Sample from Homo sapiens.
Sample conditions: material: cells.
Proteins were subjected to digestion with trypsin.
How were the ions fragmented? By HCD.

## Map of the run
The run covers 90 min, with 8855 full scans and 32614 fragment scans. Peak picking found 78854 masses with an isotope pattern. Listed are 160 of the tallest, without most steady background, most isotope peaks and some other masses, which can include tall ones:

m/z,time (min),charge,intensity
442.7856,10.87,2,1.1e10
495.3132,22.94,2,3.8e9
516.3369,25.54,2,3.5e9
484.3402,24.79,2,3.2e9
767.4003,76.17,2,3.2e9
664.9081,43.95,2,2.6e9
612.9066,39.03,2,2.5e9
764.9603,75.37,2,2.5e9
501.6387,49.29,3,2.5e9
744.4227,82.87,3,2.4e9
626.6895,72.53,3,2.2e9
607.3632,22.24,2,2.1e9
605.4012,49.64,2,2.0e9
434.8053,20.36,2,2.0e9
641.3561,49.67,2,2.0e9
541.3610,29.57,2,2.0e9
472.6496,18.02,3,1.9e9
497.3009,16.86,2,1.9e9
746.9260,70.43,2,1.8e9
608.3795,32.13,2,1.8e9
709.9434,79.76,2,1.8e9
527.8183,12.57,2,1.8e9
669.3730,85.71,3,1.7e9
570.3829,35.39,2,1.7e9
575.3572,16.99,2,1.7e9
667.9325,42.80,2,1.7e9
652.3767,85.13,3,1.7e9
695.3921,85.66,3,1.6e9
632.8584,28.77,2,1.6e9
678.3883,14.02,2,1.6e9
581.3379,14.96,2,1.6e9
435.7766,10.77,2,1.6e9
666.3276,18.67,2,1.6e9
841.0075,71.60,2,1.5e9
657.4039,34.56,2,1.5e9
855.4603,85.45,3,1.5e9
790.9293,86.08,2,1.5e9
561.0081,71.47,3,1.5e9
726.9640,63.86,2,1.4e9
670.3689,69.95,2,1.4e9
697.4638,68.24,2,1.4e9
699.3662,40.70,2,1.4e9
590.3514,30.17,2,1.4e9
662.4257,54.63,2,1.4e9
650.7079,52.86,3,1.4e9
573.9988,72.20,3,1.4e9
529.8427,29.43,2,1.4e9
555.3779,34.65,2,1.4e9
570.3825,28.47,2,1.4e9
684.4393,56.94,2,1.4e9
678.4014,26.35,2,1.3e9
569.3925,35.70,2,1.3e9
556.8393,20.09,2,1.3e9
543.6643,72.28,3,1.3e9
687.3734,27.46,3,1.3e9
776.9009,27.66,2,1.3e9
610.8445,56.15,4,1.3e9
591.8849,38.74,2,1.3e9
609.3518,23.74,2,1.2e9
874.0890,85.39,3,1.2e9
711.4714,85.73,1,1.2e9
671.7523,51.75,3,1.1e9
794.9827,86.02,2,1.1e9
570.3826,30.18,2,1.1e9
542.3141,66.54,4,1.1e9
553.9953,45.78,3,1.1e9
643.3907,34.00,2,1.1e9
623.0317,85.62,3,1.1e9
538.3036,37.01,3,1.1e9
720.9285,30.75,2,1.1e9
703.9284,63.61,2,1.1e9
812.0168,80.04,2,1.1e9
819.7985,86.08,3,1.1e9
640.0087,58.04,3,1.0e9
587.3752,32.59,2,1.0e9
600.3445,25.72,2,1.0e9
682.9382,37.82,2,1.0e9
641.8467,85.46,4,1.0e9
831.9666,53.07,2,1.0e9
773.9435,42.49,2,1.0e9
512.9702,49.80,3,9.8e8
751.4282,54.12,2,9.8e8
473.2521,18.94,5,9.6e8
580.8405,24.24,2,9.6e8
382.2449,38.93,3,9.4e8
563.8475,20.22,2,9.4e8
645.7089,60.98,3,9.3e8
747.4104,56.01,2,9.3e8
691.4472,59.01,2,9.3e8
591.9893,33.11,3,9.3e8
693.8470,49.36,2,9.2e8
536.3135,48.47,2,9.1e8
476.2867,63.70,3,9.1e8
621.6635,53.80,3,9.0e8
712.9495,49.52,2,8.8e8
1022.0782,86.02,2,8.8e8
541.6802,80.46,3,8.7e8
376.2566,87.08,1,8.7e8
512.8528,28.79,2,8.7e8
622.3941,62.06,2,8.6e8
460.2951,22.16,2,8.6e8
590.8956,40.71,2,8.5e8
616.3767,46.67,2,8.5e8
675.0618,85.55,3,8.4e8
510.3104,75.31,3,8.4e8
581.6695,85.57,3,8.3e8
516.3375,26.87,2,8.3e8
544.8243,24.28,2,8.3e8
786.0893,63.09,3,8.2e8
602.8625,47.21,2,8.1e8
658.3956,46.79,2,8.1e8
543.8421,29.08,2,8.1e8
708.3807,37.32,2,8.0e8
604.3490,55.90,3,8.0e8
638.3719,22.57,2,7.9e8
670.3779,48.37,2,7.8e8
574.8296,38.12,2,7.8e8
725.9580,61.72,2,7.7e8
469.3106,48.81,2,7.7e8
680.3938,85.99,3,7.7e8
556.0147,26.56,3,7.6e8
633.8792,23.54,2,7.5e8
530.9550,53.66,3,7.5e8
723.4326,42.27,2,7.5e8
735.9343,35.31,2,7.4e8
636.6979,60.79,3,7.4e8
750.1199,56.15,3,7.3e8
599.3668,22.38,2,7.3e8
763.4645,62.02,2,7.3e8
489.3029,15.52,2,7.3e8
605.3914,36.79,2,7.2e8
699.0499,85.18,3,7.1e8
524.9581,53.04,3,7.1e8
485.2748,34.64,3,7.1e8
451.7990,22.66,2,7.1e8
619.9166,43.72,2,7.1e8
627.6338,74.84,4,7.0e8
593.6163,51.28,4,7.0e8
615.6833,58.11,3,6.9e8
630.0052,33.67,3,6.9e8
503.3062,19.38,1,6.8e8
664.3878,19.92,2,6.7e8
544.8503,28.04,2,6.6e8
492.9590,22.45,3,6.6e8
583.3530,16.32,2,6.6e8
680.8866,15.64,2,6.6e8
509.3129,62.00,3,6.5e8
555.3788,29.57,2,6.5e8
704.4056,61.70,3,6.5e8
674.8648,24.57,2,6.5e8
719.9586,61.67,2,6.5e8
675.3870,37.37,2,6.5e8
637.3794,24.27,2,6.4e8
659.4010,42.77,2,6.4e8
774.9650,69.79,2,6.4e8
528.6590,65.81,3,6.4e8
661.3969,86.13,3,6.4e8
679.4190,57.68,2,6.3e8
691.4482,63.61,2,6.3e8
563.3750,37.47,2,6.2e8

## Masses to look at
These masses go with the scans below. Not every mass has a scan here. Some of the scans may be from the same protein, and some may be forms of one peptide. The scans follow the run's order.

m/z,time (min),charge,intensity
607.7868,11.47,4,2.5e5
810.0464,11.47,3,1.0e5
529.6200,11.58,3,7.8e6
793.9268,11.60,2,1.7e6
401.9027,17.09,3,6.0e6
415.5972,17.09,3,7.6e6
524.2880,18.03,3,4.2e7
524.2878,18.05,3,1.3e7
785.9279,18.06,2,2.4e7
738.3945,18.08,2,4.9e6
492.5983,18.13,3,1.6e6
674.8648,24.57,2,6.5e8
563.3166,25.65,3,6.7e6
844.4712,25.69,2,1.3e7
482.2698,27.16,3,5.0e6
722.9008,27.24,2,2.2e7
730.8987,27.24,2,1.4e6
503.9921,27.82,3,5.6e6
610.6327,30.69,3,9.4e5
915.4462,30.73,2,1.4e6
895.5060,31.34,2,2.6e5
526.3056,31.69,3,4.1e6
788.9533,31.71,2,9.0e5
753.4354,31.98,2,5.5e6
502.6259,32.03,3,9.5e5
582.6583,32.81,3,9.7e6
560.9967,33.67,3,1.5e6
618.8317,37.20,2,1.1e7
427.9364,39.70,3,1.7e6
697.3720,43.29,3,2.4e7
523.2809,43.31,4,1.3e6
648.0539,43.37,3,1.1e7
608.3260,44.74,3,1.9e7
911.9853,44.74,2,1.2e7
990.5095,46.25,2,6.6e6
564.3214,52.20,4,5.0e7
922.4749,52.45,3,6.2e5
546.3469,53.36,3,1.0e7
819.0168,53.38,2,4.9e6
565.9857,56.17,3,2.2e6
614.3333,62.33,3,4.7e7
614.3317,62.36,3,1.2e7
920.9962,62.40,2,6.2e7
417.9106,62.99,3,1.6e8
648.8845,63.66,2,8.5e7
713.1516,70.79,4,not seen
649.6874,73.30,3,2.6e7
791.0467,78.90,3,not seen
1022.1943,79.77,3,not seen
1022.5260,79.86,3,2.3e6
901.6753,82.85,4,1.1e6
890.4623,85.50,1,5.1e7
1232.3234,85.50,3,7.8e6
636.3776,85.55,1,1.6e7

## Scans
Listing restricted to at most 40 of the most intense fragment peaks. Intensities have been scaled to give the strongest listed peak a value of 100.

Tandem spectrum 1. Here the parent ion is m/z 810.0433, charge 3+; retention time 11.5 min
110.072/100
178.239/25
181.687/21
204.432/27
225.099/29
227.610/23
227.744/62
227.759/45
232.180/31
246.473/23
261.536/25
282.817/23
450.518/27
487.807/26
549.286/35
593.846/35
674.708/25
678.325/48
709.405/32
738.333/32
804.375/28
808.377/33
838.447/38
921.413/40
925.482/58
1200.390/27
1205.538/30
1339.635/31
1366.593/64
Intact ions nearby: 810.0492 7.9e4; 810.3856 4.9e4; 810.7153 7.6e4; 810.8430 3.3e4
What each peak is: 110.072: immonium H | 1366.593: b10 | 925.482: y5 | 678.325: b3 | 921.413: b5 | 838.447: y4 | 549.286: b2 | 709.405: y3 | 225.099: int(HS) | 804.375: prec-NH3+++
Leading candidate: [+304.2071]-EDEENTSAADHSEEEK[+304.2071]
Confidence: fairly confident, 90%

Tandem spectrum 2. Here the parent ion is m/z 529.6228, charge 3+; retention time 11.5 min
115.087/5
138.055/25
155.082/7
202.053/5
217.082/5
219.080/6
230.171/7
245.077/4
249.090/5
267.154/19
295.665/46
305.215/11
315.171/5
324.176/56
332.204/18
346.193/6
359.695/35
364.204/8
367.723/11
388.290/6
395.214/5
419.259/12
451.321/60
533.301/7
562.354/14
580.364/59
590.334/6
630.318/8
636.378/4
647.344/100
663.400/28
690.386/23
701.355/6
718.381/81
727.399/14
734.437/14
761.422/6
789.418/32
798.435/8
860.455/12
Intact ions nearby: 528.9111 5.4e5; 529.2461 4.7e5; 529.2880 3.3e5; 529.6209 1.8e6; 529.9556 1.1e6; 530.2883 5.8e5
What each peak is: 647.344: b4 | 718.381: b5 | 451.321: y1 | 580.364: y2 | 789.418: b6 | 663.400: y3-CH4SO | 690.386: a5 | 332.204: y3-CH4SO++ | 727.399: y3 | 734.437: y4-CH4SO | 562.354: y2-H2O | 419.259: b1 | 860.455: b7 | 305.215: whole tag | 630.318: b4-NH3 | 364.204: y3++ | 798.435: y4 | 533.301: b2 | 219.080: int(AM[+15.9949]) | 701.355: b5-NH3 | 761.422: a6
Leading candidate: [+304.2071]-NNGGAAAM[+15.9949]EK[+304.2071]
Confidence: fairly confident, 90%

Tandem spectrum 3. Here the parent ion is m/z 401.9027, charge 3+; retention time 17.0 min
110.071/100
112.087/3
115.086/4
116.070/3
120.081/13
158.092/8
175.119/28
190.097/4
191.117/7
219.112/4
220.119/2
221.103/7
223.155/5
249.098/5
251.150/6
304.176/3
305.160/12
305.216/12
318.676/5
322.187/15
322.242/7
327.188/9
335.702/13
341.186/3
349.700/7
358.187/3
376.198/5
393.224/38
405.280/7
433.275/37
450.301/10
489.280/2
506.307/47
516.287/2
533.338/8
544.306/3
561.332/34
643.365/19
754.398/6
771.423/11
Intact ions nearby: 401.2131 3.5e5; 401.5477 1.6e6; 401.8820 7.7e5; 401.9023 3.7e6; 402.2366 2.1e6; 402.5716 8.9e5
What each peak is: 110.071: immonium H | 506.307: y4 | 393.224: y3 | 433.275: b1 | 561.332: b2 | 175.119: y1 | 643.365: y5 | 322.187: y2 | 120.081: immonium F | 305.160: y2-NH3 | 305.216: whole tag | 771.423: y6 | 158.092: y1-NH3 | 533.338: a2 | 405.280: a1 | 349.700: b3++ | 191.117: int(AF-CO) | 754.398: y6-NH3 | 251.150: int(HL) | 376.198: y3-NH3 | 223.155: int(HL-CO) | 219.112: int(AF) | 112.087: immonium R-NH3 | 304.176: y2-H2O | 341.186: b3-NH3++ | 544.306: b2-NH3 | 489.280: y4-NH3
Leading candidate: [+304.2071]-QQHLAFR
Confidence: confident, 99%

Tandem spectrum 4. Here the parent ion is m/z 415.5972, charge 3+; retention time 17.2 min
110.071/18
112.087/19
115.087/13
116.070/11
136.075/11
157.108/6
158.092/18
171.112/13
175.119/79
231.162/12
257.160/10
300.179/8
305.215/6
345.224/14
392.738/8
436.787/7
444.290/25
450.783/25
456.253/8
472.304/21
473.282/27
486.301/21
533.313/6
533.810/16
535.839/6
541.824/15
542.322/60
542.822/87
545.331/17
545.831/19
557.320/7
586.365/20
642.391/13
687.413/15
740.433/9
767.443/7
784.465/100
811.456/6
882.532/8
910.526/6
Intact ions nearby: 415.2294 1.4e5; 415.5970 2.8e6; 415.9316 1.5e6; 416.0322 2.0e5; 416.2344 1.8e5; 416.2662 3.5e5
What each peak is: 784.465: y7 | 175.119: y1 | 473.282: y4 | 450.783: b5++ | 486.301: b6++ | 586.365: y5 | 112.087: immonium R-NH3 | 158.092: y1-NH3 | 687.413: y6 | 345.224: y3 | 171.112: int(AV) | 642.391: b3-NH3 | 231.162: b1++ | 257.160: y2-NH3 | 392.738: y7++ | 456.253: y4-NH3 | 767.443: y7-NH3 | 535.839: b7++ | 157.108: y1-H2O | 305.215: whole tag
Leading candidate: [+304.2071]-RPTLQAVR
Confidence: confident, 99%

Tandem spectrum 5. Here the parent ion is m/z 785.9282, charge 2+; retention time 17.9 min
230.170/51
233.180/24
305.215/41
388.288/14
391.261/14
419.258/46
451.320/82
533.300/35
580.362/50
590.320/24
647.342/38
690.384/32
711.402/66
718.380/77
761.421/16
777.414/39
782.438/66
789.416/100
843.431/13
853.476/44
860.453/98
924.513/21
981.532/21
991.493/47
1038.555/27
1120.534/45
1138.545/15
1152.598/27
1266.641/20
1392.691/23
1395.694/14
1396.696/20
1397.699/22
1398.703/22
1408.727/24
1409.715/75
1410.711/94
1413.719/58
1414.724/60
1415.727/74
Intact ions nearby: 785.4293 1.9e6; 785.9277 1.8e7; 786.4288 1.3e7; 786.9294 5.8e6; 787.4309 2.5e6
Against scan 2, the neutral mass is about 16.00 Da lighter. Shared peaks include that scan's b1, b2, b4, b5, b6, b7, y1 and y2. Shifted by that mass: scan 2's y3 to 711.402, y4 to 782.438.
What each peak is: 789.416: b6 | 860.453: b7 | 451.320: y1 | 718.380: b5 | 711.402: y3 | 782.438: y4 | 580.362: y2 | 991.493: b8 | 419.258: b1 | 1120.534: b9 | 853.476: y5 | 305.215: whole tag | 777.414: prec-NH3++ | 647.342: b4 | 533.300: b2 | 690.384: a5 | 1038.555: y8 | 1152.598: y9 | 590.320: b3 | 981.532: y7 | 924.513: y6 | 761.421: a6 | 391.261: a1 | 843.431: b7-NH3
Leading candidate: [+304.2071]-NNGGAAAMEK[+304.2071]
Confidence: confident, 99%

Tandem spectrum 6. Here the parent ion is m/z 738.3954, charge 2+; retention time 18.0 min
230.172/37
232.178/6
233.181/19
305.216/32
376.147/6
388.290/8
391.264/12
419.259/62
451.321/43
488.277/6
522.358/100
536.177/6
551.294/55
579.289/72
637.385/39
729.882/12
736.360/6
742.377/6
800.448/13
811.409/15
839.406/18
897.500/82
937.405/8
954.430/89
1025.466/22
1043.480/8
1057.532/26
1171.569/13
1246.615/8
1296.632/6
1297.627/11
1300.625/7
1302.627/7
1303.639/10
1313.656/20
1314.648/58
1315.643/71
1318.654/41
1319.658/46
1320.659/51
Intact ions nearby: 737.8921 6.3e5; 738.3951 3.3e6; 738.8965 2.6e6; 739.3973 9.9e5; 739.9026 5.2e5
What each peak is: 522.358: y2 | 954.430: b5 | 897.500: y5 | 579.289: b2 | 419.259: b1 | 551.294: a2 | 451.321: y1 | 637.385: y3 | 305.216: whole tag | 1057.532: y6 | 1025.466: b6 | 839.406: b4 | 811.409: a4 | 800.448: y4 | 391.264: a1 | 729.882: prec-NH3++ | 937.405: b5-NH3
Leading candidate: [+304.2071]-NC[+57.0215]PYDAK[+304.2071]
Confidence: confident, 99%

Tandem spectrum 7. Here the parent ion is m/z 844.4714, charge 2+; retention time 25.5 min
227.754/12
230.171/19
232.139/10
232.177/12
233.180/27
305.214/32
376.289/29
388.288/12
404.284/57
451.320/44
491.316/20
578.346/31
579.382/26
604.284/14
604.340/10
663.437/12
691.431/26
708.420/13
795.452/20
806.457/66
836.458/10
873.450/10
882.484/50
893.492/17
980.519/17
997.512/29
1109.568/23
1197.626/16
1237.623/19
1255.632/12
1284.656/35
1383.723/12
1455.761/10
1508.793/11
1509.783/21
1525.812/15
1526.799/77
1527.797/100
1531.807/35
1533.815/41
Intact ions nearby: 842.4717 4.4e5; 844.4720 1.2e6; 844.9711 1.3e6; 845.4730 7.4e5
What each peak is: 806.457: b5 | 404.284: b1 | 882.484: y5 | 451.320: y1 | 1284.656: y9 | 305.214: whole tag | 578.346: b3 | 376.289: a1 | 997.512: y6 | 691.431: b4 | 579.382: y2 | 1109.568: b8 | 491.316: b2 | 795.452: y4 | 1237.623: b9 | 893.492: b6 | 980.519: b7 | 1197.626: y8 | 708.420: y3 | 663.437: a4
Leading candidate: [+304.2071]-VSSIDSSEQK[+304.2071]
Confidence: confident, 99%

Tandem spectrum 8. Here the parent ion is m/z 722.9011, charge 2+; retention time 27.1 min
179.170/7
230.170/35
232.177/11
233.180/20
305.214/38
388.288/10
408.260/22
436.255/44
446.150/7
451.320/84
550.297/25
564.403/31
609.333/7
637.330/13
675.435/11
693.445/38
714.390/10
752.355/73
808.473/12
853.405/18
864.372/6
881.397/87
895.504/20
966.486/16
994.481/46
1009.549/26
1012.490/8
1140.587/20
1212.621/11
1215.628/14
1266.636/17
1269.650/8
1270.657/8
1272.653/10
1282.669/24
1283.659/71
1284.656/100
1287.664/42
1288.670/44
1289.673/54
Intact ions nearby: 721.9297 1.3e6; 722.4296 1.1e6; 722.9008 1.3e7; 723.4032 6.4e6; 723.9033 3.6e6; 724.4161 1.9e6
What each peak is: 881.397: b5 | 451.320: y1 | 752.355: b4 | 994.481: b6 | 436.255: b1 | 305.214: whole tag | 693.445: y3 | 564.403: y2 | 1009.549: y6 | 550.297: b2 | 408.260: a1 | 895.504: y5 | 853.405: a5 | 966.486: a6 | 637.330: b3 | 808.473: y4 | 675.435: y3-H2O | 714.390: prec-NH3++ | 609.333: a3 | 446.150: int(NSDE) | 864.372: b5-NH3
Leading candidate: [+304.2071]-MNSDEIK[+304.2071]
Confidence: confident, 99%

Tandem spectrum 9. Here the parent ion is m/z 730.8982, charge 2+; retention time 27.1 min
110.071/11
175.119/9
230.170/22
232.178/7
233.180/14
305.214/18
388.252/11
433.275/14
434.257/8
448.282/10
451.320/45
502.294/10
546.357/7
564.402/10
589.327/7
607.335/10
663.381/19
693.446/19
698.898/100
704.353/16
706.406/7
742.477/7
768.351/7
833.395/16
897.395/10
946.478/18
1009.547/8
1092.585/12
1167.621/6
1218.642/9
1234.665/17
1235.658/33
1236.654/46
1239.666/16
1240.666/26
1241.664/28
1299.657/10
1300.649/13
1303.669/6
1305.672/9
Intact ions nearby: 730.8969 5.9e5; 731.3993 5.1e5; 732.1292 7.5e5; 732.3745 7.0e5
Relative to scan 8, this peptide measures about 15.99 Da heavier. The peaks in common include that scan's y1, y2, y3 and y6. Moved by the same mass: that scan's b4 to 768.351, b5 to 897.395.
What each peak is: 698.898: prec-CH4SO++ | 451.320: y1 | 693.446: y3 | 946.478: b6-CH4SO | 305.214: whole tag | 833.395: b5-CH4SO | 704.353: b4-CH4SO | 897.395: b5 | 564.402: y2 | 502.294: b2-CH4SO | 1009.547: y6 | 589.327: b3-CH4SO | 768.351: b4
Leading candidate: [+304.2071]-M[+15.9949]NSDEIK[+304.2071]
Confidence: fairly confident, 90%

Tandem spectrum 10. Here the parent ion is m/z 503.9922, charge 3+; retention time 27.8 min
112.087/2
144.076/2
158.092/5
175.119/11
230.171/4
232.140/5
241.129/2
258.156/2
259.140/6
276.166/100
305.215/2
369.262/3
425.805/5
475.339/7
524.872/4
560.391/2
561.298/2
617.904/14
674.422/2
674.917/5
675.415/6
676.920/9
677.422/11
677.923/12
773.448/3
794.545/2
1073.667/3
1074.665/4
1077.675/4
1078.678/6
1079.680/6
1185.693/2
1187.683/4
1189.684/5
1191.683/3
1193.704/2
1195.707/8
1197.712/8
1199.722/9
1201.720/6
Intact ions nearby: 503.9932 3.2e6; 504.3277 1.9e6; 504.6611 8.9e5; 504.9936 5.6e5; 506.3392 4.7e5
What each peak is: 276.166: y2 | 617.904: b6++ | 175.119: y1 | 475.339: b3++ | 259.140: y2-NH3 | 425.805: b2++ | 158.092: y1-NH3 | 524.872: b4++ | 773.448: y7 | 369.262: b1++ | 560.391: b5++ | 258.156: y2-H2O | 112.087: immonium R-NH3 | 561.298: y5 | 305.215: whole tag
Leading candidate: [+304.2071]-K[+304.2071]LVVADTR
Confidence: confident, 99%

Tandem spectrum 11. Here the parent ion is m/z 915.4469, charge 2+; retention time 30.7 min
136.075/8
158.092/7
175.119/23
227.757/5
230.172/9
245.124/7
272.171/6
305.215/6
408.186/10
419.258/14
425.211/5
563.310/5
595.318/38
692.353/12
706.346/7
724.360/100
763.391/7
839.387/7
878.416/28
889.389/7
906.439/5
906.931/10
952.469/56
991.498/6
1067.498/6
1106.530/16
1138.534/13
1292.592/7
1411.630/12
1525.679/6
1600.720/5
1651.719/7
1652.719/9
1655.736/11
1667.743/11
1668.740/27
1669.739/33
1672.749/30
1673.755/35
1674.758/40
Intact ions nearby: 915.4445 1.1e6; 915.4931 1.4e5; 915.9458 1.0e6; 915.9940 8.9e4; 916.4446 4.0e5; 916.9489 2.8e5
What each peak is: 724.360: y6 | 952.469: y8 | 595.318: y5 | 878.416: b6 | 175.119: y1 | 1106.530: b8 | 419.258: b1 | 1138.534: y10 | 692.353: b4 | 1411.630: y13 | 408.186: y3-NH3 | 906.931: prec-NH3++ | 136.075: immonium Y | 706.346: y6-H2O | 158.092: y1-NH3 | 839.387: y7 | 1292.592: b10 | 245.124: y2-NH3 | 763.391: b5 | 991.498: b7 | 1067.498: y9 | 305.215: whole tag | 906.439: prec-H2O++ | 563.310: b3 | 425.211: y3
Leading candidate: [+304.2071]-NGSEADIDEGLYSR
Confidence: confident, 99%

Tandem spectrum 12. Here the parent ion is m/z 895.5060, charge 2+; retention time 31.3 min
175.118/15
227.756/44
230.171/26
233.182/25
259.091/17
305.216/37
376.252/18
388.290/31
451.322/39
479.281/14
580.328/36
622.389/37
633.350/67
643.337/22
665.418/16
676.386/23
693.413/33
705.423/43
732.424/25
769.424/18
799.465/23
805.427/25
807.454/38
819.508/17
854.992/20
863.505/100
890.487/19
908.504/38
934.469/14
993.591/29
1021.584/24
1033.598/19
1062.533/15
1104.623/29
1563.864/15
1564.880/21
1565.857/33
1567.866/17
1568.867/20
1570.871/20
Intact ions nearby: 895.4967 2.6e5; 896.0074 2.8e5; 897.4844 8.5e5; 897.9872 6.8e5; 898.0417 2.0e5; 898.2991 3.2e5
What each peak is: 863.505: prec-CH4SO++ | 705.423: y4-CH4SO | 451.322: y1 | 807.454: b5 | 908.504: b6 | 622.389: y3 | 305.216: whole tag | 580.328: b3 | 693.413: b4 | 993.591: a7 | 1104.623: b8-CH4SO | 1021.584: b7 | 1033.598: y7-CH4SO | 890.487: b6-H2O | 769.424: y4 | 665.418: a4 | 479.281: b2
Leading candidate: [+304.2071]-SSTINTIM[+15.9949]GNK[+304.2071]
Confidence: confident, 99%

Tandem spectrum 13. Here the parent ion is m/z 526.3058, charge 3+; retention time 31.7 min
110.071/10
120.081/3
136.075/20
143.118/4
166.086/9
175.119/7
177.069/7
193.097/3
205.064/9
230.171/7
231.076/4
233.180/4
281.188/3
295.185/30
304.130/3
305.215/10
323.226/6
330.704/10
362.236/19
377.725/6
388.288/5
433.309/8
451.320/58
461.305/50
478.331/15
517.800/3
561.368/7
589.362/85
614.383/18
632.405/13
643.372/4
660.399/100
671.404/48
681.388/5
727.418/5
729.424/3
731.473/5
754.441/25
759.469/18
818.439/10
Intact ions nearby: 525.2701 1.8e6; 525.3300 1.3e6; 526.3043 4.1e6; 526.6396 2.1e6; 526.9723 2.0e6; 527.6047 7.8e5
What each peak is: 660.399: b4 | 589.362: b3 | 451.320: y1 | 461.305: b2 | 671.404: y3 | 754.441: y4-CH4SO | 136.075: immonium Y | 362.236: b1 | 759.469: b5 | 614.383: y2 | 632.405: a4 | 818.439: y4 | 305.215: whole tag | 205.064: int(M[+15.9949]G) | 433.309: a2 | 561.368: a3 | 177.069: int(M[+15.9949]G-CO) | 731.473: a5 | 643.372: b4-NH3 | 304.130: int(VM[+15.9949]G)
Leading candidate: [+304.2071]-GVQAVM[+15.9949]GYK[+304.2071]
Confidence: confident, 99%

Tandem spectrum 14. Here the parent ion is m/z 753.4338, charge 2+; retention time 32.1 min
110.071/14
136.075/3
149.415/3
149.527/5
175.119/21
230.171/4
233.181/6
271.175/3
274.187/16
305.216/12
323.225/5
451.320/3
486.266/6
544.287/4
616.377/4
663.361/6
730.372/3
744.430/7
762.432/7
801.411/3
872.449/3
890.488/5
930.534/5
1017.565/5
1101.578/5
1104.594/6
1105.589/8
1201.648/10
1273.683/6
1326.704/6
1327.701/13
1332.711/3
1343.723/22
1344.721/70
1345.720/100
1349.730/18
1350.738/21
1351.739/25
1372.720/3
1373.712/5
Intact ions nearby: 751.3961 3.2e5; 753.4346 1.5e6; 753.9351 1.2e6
What each peak is: 175.119: y1 | 305.216: whole tag | 1105.589: b9 | 762.432: b5 | 744.430: y7 | 1104.594: y11 | 663.361: b4 | 890.488: b6 | 930.534: y9 | 1017.565: y10 | 616.377: y6 | 544.287: y11-NH3++ | 271.175: y2-NH3
Leading candidate: [+304.2071]-PSSSVQGTGLIR
Confidence: confident, 99%

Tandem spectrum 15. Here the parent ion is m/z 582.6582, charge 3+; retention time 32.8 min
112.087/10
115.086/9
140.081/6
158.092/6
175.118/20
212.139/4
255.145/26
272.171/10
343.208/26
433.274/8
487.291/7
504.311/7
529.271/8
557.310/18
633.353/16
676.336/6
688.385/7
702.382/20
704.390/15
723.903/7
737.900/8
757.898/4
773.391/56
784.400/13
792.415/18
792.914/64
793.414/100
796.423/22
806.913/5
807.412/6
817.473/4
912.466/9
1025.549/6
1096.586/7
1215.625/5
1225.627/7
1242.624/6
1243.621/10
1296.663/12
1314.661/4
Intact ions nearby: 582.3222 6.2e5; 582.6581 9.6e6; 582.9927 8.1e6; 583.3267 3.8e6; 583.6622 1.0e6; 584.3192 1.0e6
What each peak is: 773.391: y7 | 343.208: y3 | 255.145: y2-NH3 | 175.118: y1 | 702.382: b10++ | 557.310: y10++ | 633.353: b3 | 704.390: b4 | 1296.663: y12-NH3 | 272.171: y2 | 112.087: immonium R-NH3 | 912.466: y8-NH3 | 529.271: y5 | 433.274: b1 | 737.900: b11++ | 1096.586: y10-NH3 | 487.291: b6++ | 504.311: b2 | 1225.627: y11-NH3 | 158.092: y1-NH3 | 676.336: y6 | 1025.549: y9-NH3 | 817.473: b5
Leading candidate: [+304.2071]-QAEALRPFGEAPR
Confidence: confident, 99%

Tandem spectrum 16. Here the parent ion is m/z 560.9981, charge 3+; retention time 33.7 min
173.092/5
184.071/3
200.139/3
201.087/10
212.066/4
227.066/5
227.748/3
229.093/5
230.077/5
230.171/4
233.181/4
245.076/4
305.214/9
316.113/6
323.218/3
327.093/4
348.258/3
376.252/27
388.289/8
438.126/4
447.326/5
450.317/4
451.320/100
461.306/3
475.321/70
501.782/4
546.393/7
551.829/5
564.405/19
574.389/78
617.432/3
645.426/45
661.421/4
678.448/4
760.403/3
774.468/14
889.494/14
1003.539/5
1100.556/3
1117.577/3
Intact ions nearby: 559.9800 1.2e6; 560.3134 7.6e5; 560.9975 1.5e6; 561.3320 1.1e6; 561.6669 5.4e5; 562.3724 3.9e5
What each peak is: 451.320: y1 | 574.389: b3 | 475.321: b2 | 645.426: b4 | 376.252: b1 | 564.405: y2 | 889.494: b6 | 774.468: b5 | 201.087: int(AE) | 305.214: whole tag | 546.393: a3 | 316.113: int(AED) | 227.066: int(ED-H2O) | 447.326: a2 | 229.093: int(NN) | 173.092: int(AE-CO) | 230.077: int(DN) | 1003.539: b7 | 245.076: int(ED) | 661.421: y3-NH3 | 678.448: y3 | 1100.556: b8-NH3 | 348.258: a1 | 617.432: a4 | 1117.577: b8
Leading candidate: [+304.2071]-AVVAEDNNIK[+304.2071]
Confidence: confident, 99%

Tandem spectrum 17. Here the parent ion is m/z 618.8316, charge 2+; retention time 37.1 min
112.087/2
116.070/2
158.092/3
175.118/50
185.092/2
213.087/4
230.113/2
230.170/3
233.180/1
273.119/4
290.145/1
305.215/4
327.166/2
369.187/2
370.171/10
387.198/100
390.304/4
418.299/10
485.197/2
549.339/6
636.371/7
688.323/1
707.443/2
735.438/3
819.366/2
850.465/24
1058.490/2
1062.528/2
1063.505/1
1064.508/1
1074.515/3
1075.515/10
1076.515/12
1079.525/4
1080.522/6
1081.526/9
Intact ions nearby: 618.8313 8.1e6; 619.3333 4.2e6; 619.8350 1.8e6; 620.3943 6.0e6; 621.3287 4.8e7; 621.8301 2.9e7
What each peak is: 387.198: y3 | 175.118: y1 | 850.465: b5 | 370.171: y3-NH3 | 418.299: b1 | 636.371: b3 | 549.339: b2 | 273.119: y2-NH3 | 305.215: whole tag | 390.304: a1 | 213.087: int(DP) | 158.092: y1-NH3 | 735.438: b4 | 112.087: immonium R-NH3 | 485.197: y4-NH3 | 369.187: y3-H2O | 707.443: a4 | 819.366: y7 | 185.092: int(DP-CO) | 290.145: y2 | 688.323: y6
Leading candidate: [+304.2071]-LMSVDPDR
Confidence: confident, 99%

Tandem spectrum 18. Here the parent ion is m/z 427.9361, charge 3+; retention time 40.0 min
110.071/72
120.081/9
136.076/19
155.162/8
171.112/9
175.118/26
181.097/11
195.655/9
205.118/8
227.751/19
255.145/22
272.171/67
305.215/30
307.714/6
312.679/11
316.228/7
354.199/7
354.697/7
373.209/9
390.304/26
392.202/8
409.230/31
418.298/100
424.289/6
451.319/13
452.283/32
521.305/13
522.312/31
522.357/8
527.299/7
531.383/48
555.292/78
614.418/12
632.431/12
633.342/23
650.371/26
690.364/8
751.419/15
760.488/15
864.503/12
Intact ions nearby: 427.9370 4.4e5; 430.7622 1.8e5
What each peak is: 418.298: b1 | 110.071: immonium H | 272.171: y2 | 531.383: b2 | 522.312: y4 | 409.230: y3 | 305.215: whole tag | 390.304: a1 | 650.371: y5 | 175.118: y1 | 633.342: y5-NH3 | 255.145: y2-NH3 | 760.488: b4 | 751.419: y6 | 864.503: y7 | 632.431: b3 | 614.418: b3-H2O | 205.118: y3++ | 392.202: y3-NH3
Leading candidate: [+304.2071]-ILTQLHPR
Confidence: confident, 99%

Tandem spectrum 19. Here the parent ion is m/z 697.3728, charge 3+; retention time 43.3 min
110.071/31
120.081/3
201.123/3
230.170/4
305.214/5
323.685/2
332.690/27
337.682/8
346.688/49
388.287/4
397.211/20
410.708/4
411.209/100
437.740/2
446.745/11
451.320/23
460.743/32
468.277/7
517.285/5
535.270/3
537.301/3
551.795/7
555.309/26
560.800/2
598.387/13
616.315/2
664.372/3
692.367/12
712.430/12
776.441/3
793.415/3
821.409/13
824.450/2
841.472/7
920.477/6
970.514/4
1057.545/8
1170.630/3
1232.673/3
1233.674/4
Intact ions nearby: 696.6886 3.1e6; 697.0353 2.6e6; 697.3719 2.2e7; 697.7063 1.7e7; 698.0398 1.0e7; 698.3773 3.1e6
What each peak is: 411.209: b4++ | 346.688: b3++ | 460.743: b5++ | 110.071: immonium H | 555.309: b2 | 451.320: y1 | 598.387: y2 | 821.409: b4 | 692.367: b3 | 712.430: y3 | 337.682: b3-H2O++ | 1057.545: y6 | 468.277: b1 | 841.472: y4 | 551.795: b7-H2O++ | 920.477: b5 | 305.214: whole tag | 517.285: b6++ | 970.514: y5 | 537.301: b2-H2O | 1170.630: y7 | 793.415: a4 | 120.081: immonium F | 664.372: a3 | 201.123: int(LS) | 616.315: b8-H2O++ | 824.450: y4-NH3 | 560.800: b7++
Leading candidate: [+304.2071]-YSHEVLSEENFK[+304.2071]
Confidence: confident, 99%

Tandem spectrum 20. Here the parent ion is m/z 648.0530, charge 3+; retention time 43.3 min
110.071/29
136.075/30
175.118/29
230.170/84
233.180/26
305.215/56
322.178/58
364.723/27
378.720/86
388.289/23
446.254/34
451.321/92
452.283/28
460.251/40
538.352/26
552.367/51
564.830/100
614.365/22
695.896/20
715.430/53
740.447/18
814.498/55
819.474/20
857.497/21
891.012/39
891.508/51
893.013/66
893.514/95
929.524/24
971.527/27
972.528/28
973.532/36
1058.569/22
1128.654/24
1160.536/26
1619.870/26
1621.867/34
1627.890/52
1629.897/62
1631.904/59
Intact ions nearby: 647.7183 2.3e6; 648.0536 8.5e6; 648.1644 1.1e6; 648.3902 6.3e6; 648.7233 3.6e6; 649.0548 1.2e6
What each peak is: 564.830: b4++ | 451.321: y1 | 305.215: whole tag | 814.498: y4 | 715.430: y3 | 552.367: y2 | 136.075: immonium Y | 452.283: b1 | 1128.654: b4 | 929.524: y5 | 614.365: b5++ | 1058.569: y6 | 695.896: b6++
Leading candidate: [+304.2071]-FK[+304.2071]EDVYTK[+304.2071]
Confidence: confident, 99%

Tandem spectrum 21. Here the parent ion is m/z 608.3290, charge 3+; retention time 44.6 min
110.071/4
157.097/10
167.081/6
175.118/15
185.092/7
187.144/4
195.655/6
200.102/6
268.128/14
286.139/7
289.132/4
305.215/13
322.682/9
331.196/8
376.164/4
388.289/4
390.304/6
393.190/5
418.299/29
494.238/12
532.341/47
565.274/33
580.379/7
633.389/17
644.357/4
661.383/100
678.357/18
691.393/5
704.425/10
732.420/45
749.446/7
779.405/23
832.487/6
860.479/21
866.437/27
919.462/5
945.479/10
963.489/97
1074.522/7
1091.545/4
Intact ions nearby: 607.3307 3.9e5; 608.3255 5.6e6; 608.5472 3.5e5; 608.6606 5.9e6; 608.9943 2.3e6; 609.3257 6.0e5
What each peak is: 661.383: b3 | 963.489: y9 | 532.341: b2 | 732.420: b4 | 565.274: y5 | 418.299: b1 | 866.437: y8 | 779.405: y7 | 860.479: b5 | 678.357: y6 | 633.389: a3 | 175.118: y1 | 268.128: int(PST-H2O) | 305.215: whole tag | 494.238: y4 | 945.479: y9-H2O | 704.425: a4 | 157.097: int(PS-CO) | 286.139: int(PST) | 1074.522: y10-NH3 | 185.092: int(PS) | 167.081: int(PS-H2O) | 390.304: a1 | 200.102: int(AQ) | 832.487: a5 | 393.190: y3 | 376.164: y3-NH3 | 644.357: b3-NH3 | 1091.545: y10 | 289.132: y2-NH3
Leading candidate: [+304.2071]-LNEAQPSTIATSMR
Confidence: confident, 99%

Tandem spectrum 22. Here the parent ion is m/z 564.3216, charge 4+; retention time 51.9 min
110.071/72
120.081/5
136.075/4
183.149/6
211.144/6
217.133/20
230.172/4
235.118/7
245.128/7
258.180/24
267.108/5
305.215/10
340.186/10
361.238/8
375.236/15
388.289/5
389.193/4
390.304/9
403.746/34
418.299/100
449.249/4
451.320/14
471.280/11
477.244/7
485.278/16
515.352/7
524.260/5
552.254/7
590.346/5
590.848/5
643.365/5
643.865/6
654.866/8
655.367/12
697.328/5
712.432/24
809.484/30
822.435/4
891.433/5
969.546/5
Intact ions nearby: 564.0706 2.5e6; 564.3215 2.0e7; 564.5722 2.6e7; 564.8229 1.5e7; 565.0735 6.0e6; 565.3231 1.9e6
What each peak is: 418.299: b1 | 110.071: immonium H | 403.746: b5++ | 809.484: y4 | 712.432: y3 | 217.133: int(PF-CO) | 485.278: b6++ | 375.236: b4++ | 451.320: y1 | 655.367: b9++ iso1 | 305.215: whole tag | 340.186: int(PLE) | 390.304: a1 | 654.866: b9++ | 245.128: int(PF) | 477.244: int(PLEH) | 515.352: b2 | 552.254: int(PPHGY) | 235.118: int(PH) | 183.149: int(PL-CO) | 211.144: int(PL) | 643.865: y8++ iso1 | 120.081: immonium F | 267.108: int(EH) | 969.546: b6 | 643.365: y8++ | 590.848: b8++ iso1 | 590.346: b8++ | 136.075: immonium Y | 389.193: int(PPHG)
Leading candidate: [+304.2071]-LPPHGYPLEHPFNK[+304.2071]
Confidence: confident, 99%

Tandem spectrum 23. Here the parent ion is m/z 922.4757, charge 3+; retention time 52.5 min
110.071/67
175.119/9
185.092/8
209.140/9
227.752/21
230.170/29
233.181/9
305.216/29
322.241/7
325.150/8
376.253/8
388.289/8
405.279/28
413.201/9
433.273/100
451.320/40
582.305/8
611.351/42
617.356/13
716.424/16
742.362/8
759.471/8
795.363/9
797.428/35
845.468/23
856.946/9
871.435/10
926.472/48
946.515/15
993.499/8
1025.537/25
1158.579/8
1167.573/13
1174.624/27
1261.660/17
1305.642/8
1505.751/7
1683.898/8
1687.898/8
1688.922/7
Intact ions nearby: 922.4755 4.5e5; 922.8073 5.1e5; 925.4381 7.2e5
What each peak is: 433.273: b1 | 110.071: immonium H | 926.472: y4 | 611.351: y2 | 451.320: y1 | 797.428: y3 | 305.216: whole tag | 405.279: a1 | 1174.624: b8 | 1025.537: y5 | 845.468: b5 | 1261.660: b9 | 716.424: b4 | 946.515: b6 | 617.356: b3 | 413.201: int(PSVE) | 185.092: int(PS)
Leading candidate: [+304.2071]-QPSVETLDSPTGSHVEWC[+57.0215]K[+304.2071]
Confidence: confident, 99%

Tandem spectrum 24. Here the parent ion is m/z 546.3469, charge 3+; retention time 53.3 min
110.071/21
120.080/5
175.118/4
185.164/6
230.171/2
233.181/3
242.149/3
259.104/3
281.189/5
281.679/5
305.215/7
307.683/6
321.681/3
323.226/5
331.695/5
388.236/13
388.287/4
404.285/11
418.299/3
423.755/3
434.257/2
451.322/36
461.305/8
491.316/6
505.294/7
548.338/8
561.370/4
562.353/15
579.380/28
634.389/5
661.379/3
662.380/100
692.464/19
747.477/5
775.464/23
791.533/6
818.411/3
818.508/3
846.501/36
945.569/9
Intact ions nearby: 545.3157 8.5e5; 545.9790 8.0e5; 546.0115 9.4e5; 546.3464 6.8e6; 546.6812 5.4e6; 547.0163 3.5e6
What each peak is: 662.380: b4 | 451.322: y1 | 846.501: b6 | 579.380: y2 | 775.464: b5 | 692.464: y3 | 562.353: y2-NH3 | 404.285: b1 | 945.569: b7 | 548.338: b3 | 305.215: whole tag | 791.533: y4 | 491.316: b2 | 634.389: a4 | 281.679: y2-NH3++ | 561.370: y2-H2O | 818.508: a6 | 259.104: int(SGN) | 242.149: int(IQ)
Leading candidate: [+304.2071]-VSGNLAVIQK[+304.2071]
Confidence: confident, 99%

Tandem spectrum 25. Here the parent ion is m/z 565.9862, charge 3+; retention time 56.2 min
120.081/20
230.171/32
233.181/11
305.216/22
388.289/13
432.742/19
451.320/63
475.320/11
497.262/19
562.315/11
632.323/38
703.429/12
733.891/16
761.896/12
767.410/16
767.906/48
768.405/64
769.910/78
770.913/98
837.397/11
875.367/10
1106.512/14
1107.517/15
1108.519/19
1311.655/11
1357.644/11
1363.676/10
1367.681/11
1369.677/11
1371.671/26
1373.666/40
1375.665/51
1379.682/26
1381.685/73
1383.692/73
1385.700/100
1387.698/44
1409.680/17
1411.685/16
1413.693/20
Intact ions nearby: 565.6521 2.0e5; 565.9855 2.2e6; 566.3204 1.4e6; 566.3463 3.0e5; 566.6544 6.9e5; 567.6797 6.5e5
What each peak is: 451.320: y1 | 305.216: whole tag | 497.262: y5++ | 432.742: y4++ | 703.429: b4 | 475.320: b2
Leading candidate: [+304.2071]-GLVEEYVEK[+304.2071] + a sodium ion in place of a proton (+21.982 Da) (site open)
Confidence: doubtful, 30%

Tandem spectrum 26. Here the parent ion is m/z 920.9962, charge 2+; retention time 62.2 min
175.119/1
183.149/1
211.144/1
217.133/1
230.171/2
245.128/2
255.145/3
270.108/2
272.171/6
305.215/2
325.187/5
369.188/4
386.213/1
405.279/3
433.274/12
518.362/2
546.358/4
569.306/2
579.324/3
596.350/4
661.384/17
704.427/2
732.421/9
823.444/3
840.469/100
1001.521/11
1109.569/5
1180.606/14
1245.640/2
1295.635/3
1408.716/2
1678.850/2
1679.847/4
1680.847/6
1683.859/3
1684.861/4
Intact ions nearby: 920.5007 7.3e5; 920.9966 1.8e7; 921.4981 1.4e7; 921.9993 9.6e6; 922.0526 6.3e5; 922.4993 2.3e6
What each peak is: 840.469: y7 | 661.384: b3 | 1180.606: y11 | 433.274: b1 | 1001.521: b7 | 732.421: b4 | 272.171: y2 | 325.187: int(PLN) | 1109.569: y10 | 596.350: y5 | 546.358: b2 | 369.188: y3-NH3 | 255.145: y2-NH3 | 579.324: y5-NH3 | 405.279: a1 | 823.444: y7-NH3 | 1295.635: y12 | 1408.716: y13 | 305.215: whole tag | 270.108: int(PGD) | 569.306: int(PFPLN) | 518.362: a2 | 1245.640: b9 | 704.427: a4 | 245.128: int(PF) | 386.213: y3 | 175.119: y1 | 183.149: int(PL-CO) | 217.133: int(PF-CO) | 211.144: int(PL)
Leading candidate: [+304.2071]-QIDAPGDPFPLNPR
Confidence: confident, 99%

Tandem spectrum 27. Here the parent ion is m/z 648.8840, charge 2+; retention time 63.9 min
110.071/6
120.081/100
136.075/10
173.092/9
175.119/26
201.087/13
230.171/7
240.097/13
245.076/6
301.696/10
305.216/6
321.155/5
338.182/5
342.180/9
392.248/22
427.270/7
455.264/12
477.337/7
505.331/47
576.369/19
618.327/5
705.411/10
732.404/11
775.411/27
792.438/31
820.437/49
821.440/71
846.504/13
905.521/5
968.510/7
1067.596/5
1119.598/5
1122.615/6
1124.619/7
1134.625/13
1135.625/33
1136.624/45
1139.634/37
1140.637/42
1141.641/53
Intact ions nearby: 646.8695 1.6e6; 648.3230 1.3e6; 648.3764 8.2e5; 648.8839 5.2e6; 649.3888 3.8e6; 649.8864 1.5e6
What each peak is: 120.081: immonium F | 505.331: b2 | 792.438: y6 | 775.411: y6-NH3 | 175.119: y1 | 392.248: b1 | 846.504: b5 | 455.264: int(LPPF) | 136.075: immonium Y | 342.180: int(PPF) | 477.337: a2 | 305.216: whole tag | 321.155: y2-NH3 | 905.521: y7 | 618.327: int(PPFIY) | 338.182: y2
Leading candidate: [+304.2071]-SLPPFIYR
Confidence: confident, 99%

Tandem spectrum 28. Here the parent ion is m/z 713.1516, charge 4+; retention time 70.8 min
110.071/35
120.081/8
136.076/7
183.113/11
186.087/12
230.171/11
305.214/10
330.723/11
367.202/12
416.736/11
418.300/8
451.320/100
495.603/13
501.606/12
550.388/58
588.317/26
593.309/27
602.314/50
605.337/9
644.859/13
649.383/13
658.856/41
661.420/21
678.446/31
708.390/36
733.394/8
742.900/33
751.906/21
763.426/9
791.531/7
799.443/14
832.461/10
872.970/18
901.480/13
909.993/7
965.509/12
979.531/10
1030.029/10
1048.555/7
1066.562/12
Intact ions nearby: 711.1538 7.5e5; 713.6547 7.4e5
What each peak is: 451.320: y1 | 550.388: y2 | 602.314: b7++ | 658.856: b8++ | 708.390: b9++ | 110.071: immonium H | 742.900: b10-H2O++ | 678.446: y3 | 593.309: b7-H2O++ | 661.420: y3-NH3 | 751.906: b10++ | 872.970: b12++ | 799.443: b11-H2O++ | 901.480: b13++ | 367.202: b3++ | 965.509: b14++ | 1066.562: b6 | 186.087: int(GQ) | 501.606: b10+++ | 416.736: b4++ | 305.214: whole tag | 979.531: b5 | 1030.029: b15++ | 832.461: b4 | 605.337: b2 | 120.081: immonium F | 733.394: b3 | 791.531: y4 | 1048.555: b6-H2O | 136.076: immonium Y
Leading candidate: [+304.2071]-YHQVFSHIVSLEGQEIQVK[+304.2071]
Confidence: confident, 99%

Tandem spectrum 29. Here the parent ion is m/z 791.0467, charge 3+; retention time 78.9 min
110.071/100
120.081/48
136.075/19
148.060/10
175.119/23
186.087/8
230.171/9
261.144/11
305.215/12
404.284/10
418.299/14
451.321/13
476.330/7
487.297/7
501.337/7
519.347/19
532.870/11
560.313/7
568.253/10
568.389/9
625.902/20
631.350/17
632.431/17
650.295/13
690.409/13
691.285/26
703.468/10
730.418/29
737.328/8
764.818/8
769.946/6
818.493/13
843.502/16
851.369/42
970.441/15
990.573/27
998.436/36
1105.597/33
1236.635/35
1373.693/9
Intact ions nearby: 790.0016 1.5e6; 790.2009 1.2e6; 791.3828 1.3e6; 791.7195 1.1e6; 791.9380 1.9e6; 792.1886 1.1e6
What each peak is: 110.071: immonium H | 120.081: immonium F | 851.369: b5 | 998.436: b6 | 1236.635: y11 | 1105.597: y10 | 730.418: y7 | 990.573: y9 | 691.285: b9++ | 175.119: y1 | 631.350: y6 | 843.502: y8 | 970.441: a6 | 650.295: b3 | 305.215: whole tag | 568.253: b7++ | 1373.693: y12 | 737.328: b4 | 764.818: b10++ | 560.313: y5
Leading candidate: [+304.2071]-DDDSNFHMDFIVAASNLR
Confidence: confident, 99%

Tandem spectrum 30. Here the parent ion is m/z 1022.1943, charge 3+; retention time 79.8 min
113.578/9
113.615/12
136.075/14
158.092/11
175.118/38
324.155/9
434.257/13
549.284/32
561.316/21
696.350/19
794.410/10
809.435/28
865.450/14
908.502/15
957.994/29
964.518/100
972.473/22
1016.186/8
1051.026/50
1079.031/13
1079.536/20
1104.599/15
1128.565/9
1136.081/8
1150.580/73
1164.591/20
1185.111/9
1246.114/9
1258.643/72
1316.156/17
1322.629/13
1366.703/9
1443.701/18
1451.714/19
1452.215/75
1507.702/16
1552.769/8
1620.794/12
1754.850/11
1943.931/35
What each peak is: 964.518: y9 | 1150.580: y11 | 1258.643: y24++ | 1051.026: b17++ | 175.118: y1 | 1943.931: y19 | 549.284: b2 | 957.994: b15++ | 809.435: b4 | 972.473: y19++ | 561.316: b7++ | 1164.591: b20++ | 1079.536: y10 | 696.350: b3 | 1316.156: y25++ | 1507.702: y15 | 1104.599: b7-NH3 | 908.502: b5 | 136.075: immonium Y | 865.450: y8 | 1079.031: y21++ | 1322.629: y13 | 434.257: b1 | 1620.794: y16 | 158.092: y1-NH3 | 794.410: y7 | 1246.114: b21++ | 324.155: int(PPE) | 1366.703: b23++ | 1128.565: y22++ | 1185.111: y23++ | 1016.186: prec-H2O+++ | 1136.081: b19++
Leading candidate: [+304.2071]-EDFLVGRPPELGQGDADVAGYLQSAR
Confidence: confident, 99%

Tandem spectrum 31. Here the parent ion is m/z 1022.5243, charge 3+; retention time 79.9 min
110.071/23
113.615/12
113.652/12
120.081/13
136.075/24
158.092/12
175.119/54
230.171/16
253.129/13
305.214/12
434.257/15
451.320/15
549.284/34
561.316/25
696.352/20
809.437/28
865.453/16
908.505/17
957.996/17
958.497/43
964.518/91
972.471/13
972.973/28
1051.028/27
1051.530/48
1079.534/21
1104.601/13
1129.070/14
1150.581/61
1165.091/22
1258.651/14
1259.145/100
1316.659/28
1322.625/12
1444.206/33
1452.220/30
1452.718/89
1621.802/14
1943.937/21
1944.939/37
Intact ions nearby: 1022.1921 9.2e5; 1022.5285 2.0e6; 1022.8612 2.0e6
Relative to scan 30, the neutral mass is about 0.99 Da heavier. The peaks in common include that scan's b5, b7++, y1, y8, y9, y10, y11 and y13. Moved by the same mass, divided by the ion's charge: that scan's b15++ to 958.497, b17++ to 1051.530, b20++ to 1165.091, y16 to 1621.802, y19 to 1944.939.
What each peak is: 1259.145: y24++ | 964.518: y9 | 1150.581: y11 | 175.119: y1 | 1051.530: b17++ | 958.497: b15++ | 1944.939: y19 | 549.284: b2 | 1316.659: y25++ | 809.437: b4 | 972.973: y19++ | 1051.028: y20++ | 561.316: b7++ | 136.075: immonium Y | 1165.091: b20++ | 1079.534: y10 | 696.352: b3 | 908.505: b5 | 865.453: y8 | 434.257: b1 | 1129.070: y22++ | 1621.802: y16 | 120.081: immonium F | 1104.601: b7-NH3 | 158.092: y1-NH3 | 305.214: whole tag | 1322.625: y13
Leading candidate: [+304.2071]-EDFLVGRPPELGQ[+0.9840]GDADVAGYLQSAR
Confidence: fairly confident, 85%
Alternatives: [+304.2071]-EDFLVGRPPELGQGDADVAGYLQSAR as its M+1 isotope (doubtful, 5%)

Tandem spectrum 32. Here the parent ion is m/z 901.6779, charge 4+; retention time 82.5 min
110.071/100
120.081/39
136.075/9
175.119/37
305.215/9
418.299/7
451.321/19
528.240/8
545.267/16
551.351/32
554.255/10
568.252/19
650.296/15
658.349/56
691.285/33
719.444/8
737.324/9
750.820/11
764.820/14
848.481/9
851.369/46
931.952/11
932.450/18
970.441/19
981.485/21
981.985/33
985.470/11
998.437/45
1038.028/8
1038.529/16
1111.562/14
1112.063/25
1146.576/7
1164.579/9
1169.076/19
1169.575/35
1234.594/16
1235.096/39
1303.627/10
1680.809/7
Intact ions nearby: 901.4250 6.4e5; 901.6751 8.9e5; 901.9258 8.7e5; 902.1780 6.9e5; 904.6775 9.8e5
What each peak is: 110.071: immonium H | 658.349: y6 | 851.369: b5 | 998.437: b6 | 1235.096: y22++ iso1 | 120.081: immonium F | 175.119: y1 | 1169.575: y21++ iso1 | 981.985: y18++ iso1 | 691.285: b9++ | 1112.063: y20++ iso1 | 981.485: y18++ | 970.441: a6 | 568.252: b7++ | 1169.076: y21++ | 932.450: y17++ iso1 | 545.267: y5 | 1038.529: y19++ iso1 | 1234.594: y22++ | 650.296: b3 | 764.820: b10++ | 1111.562: y20++ | 931.952: y17++ | 305.215: whole tag | 737.324: b4 | 136.075: immonium Y | 1038.028: y19++ | 528.240: y5-NH3
Leading candidate: [+304.2071]-DDDSNFHMDFIVAASNLRAENYDIPSADR as its M+1 isotope
Confidence: fairly confident, 90%

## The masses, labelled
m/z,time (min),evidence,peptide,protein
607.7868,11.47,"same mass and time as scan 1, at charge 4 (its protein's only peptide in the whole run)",[+304.2071]-EDEENTSAADHSEEEK[+304.2071],TCF3 (rests on one peptide)
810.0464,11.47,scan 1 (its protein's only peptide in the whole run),[+304.2071]-EDEENTSAADHSEEEK[+304.2071],TCF3 (rests on one peptide)
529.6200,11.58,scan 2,[+304.2071]-NNGGAAAM[+15.9949]EK[+304.2071],PSAT1
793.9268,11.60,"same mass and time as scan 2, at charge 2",[+304.2071]-NNGGAAAM[+15.9949]EK[+304.2071],PSAT1
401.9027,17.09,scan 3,[+304.2071]-QQHLAFR,TSR1
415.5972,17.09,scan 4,[+304.2071]-RPTLQAVR,ARHGAP12
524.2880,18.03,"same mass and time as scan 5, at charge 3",[+304.2071]-NNGGAAAMEK[+304.2071],PSAT1
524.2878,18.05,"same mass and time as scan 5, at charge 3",[+304.2071]-NNGGAAAMEK[+304.2071],PSAT1
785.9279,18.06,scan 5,[+304.2071]-NNGGAAAMEK[+304.2071],PSAT1
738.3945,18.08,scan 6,[+304.2071]-NC[+57.0215]PYDAK[+304.2071],ZC3HAV1
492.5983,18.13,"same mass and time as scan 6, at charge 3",[+304.2071]-NC[+57.0215]PYDAK[+304.2071],ZC3HAV1
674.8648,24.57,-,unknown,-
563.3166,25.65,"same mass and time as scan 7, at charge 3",[+304.2071]-VSSIDSSEQK[+304.2071],ARHGAP12
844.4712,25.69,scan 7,[+304.2071]-VSSIDSSEQK[+304.2071],ARHGAP12
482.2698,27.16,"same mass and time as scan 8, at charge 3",[+304.2071]-MNSDEIK[+304.2071],LSG1
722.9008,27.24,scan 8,[+304.2071]-MNSDEIK[+304.2071],LSG1
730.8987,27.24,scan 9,[+304.2071]-M[+15.9949]NSDEIK[+304.2071],LSG1
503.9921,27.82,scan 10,[+304.2071]-K[+304.2071]LVVADTR,UBA1
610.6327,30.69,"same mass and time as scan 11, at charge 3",[+304.2071]-NGSEADIDEGLYSR,UBA1
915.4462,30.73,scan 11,[+304.2071]-NGSEADIDEGLYSR,UBA1
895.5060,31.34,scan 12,[+304.2071]-SSTINTIM[+15.9949]GNK[+304.2071],LSG1
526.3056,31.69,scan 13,[+304.2071]-GVQAVM[+15.9949]GYK[+304.2071],LSG1
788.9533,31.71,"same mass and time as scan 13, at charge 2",[+304.2071]-GVQAVM[+15.9949]GYK[+304.2071],LSG1
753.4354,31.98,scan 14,[+304.2071]-PSSSVQGTGLIR,ARHGAP12
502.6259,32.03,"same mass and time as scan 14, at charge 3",[+304.2071]-PSSSVQGTGLIR,ARHGAP12
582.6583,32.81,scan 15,[+304.2071]-QAEALRPFGEAPR,GPC1
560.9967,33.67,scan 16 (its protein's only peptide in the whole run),[+304.2071]-AVVAEDNNIK[+304.2071],ZNF451 (rests on one peptide)
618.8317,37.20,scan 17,[+304.2071]-LMSVDPDR,TSR1
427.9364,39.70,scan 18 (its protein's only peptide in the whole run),[+304.2071]-ILTQLHPR,EXOSC4 (rests on one peptide)
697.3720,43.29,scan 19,[+304.2071]-YSHEVLSEENFK[+304.2071],ZC3HAV1
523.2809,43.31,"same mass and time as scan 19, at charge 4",[+304.2071]-YSHEVLSEENFK[+304.2071],ZC3HAV1
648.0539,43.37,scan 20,[+304.2071]-FK[+304.2071]EDVYTK[+304.2071],MTMR1
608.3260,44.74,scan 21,[+304.2071]-LNEAQPSTIATSMR,EIF6
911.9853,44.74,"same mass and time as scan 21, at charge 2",[+304.2071]-LNEAQPSTIATSMR,EIF6
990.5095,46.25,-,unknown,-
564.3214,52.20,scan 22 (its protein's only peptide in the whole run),[+304.2071]-LPPHGYPLEHPFNK[+304.2071],ASH2L (rests on one peptide)
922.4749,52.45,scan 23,[+304.2071]-QPSVETLDSPTGSHVEWC[+57.0215]K[+304.2071],MTMR1
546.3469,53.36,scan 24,[+304.2071]-VSGNLAVIQK[+304.2071],ARHGAP12
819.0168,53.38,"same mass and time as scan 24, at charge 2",[+304.2071]-VSGNLAVIQK[+304.2071],ARHGAP12
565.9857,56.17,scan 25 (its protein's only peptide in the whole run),"[+304.2071]-GLVEEYVEK[+304.2071] plus a sodium ion in place of a proton (+21.982 Da), site not determined (only a guess)","MCRIP1, if the peptide is right (rests on one peptide)"
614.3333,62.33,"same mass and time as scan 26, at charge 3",[+304.2071]-QIDAPGDPFPLNPR,TSR1
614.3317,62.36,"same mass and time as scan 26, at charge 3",[+304.2071]-QIDAPGDPFPLNPR,TSR1
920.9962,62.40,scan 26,[+304.2071]-QIDAPGDPFPLNPR,TSR1
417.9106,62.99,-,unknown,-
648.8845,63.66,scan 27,[+304.2071]-SLPPFIYR,ZCCHC8
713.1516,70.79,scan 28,[+304.2071]-YHQVFSHIVSLEGQEIQVK[+304.2071],ZCCHC8
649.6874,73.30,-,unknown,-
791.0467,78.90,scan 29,[+304.2071]-DDDSNFHMDFIVAASNLR,UBA1
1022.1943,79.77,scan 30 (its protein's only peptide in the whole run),[+304.2071]-EDFLVGRPPELGQGDADVAGYLQSAR,FCSK (rests on one peptide)
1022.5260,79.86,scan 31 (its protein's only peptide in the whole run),[+304.2071]-EDFLVGRPPELGQ[+0.9840]GDADVAGYLQSAR,FCSK (rests on one peptide)
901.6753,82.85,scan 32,[+304.2071]-DDDSNFHMDFIVAASNLRAENYDIPSADR as its M+1 isotope,UBA1
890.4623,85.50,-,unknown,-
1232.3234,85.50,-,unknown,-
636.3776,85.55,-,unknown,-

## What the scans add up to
- Scans 3, 17 and 26: 3 peptides of Pre-rRNA-processing protein TSR1 homolog (TSR1, Q2NL82). These scans cover residues 241-247, 301-314 and 684-691 of its 804 residues.
- Scans 4, 7, 14 and 24: 4 peptides of Rho GTPase-activating protein 12 (ARHGAP12, Q8IWW6). These scans cover residues 119-130, 615-624, 637-644 and 693-702 of its 846 residues.
- Scans 6 and 19: 2 peptides of Zinc finger CCCH-type antiviral protein 1 (ZC3HAV1, Q7Z2W4). These scans cover residues 108-119 and 830-836 of its 902 residues.
- Scans 8, 9, 12 and 13: 3 peptides of Large subunit GTPase 1 homolog (LSG1, Q9H089). These scans cover residues 400-410, 570-576 and 608-616 of its 658 residues.
- Scans 10, 11, 29 and 32: 4 peptides of Ubiquitin-like modifier-activating enzyme 1 (UBA1, P22314). These scans cover residues 44-57, 185-192 and 852-880 of its 1058 residues.
- Scans 20 and 23: 2 peptides of Phosphatidylinositol-3-phosphate phosphatase MTMR1 (MTMR1, Q13613). These scans cover residues 41-59 and 550-557 of its 665 residues.
- Scans 27 and 28: 2 peptides of Zinc finger CCHC domain-containing protein 8 (ZCCHC8, Q6NZY4). These scans cover residues 203-221 and 305-312 of its 707 residues.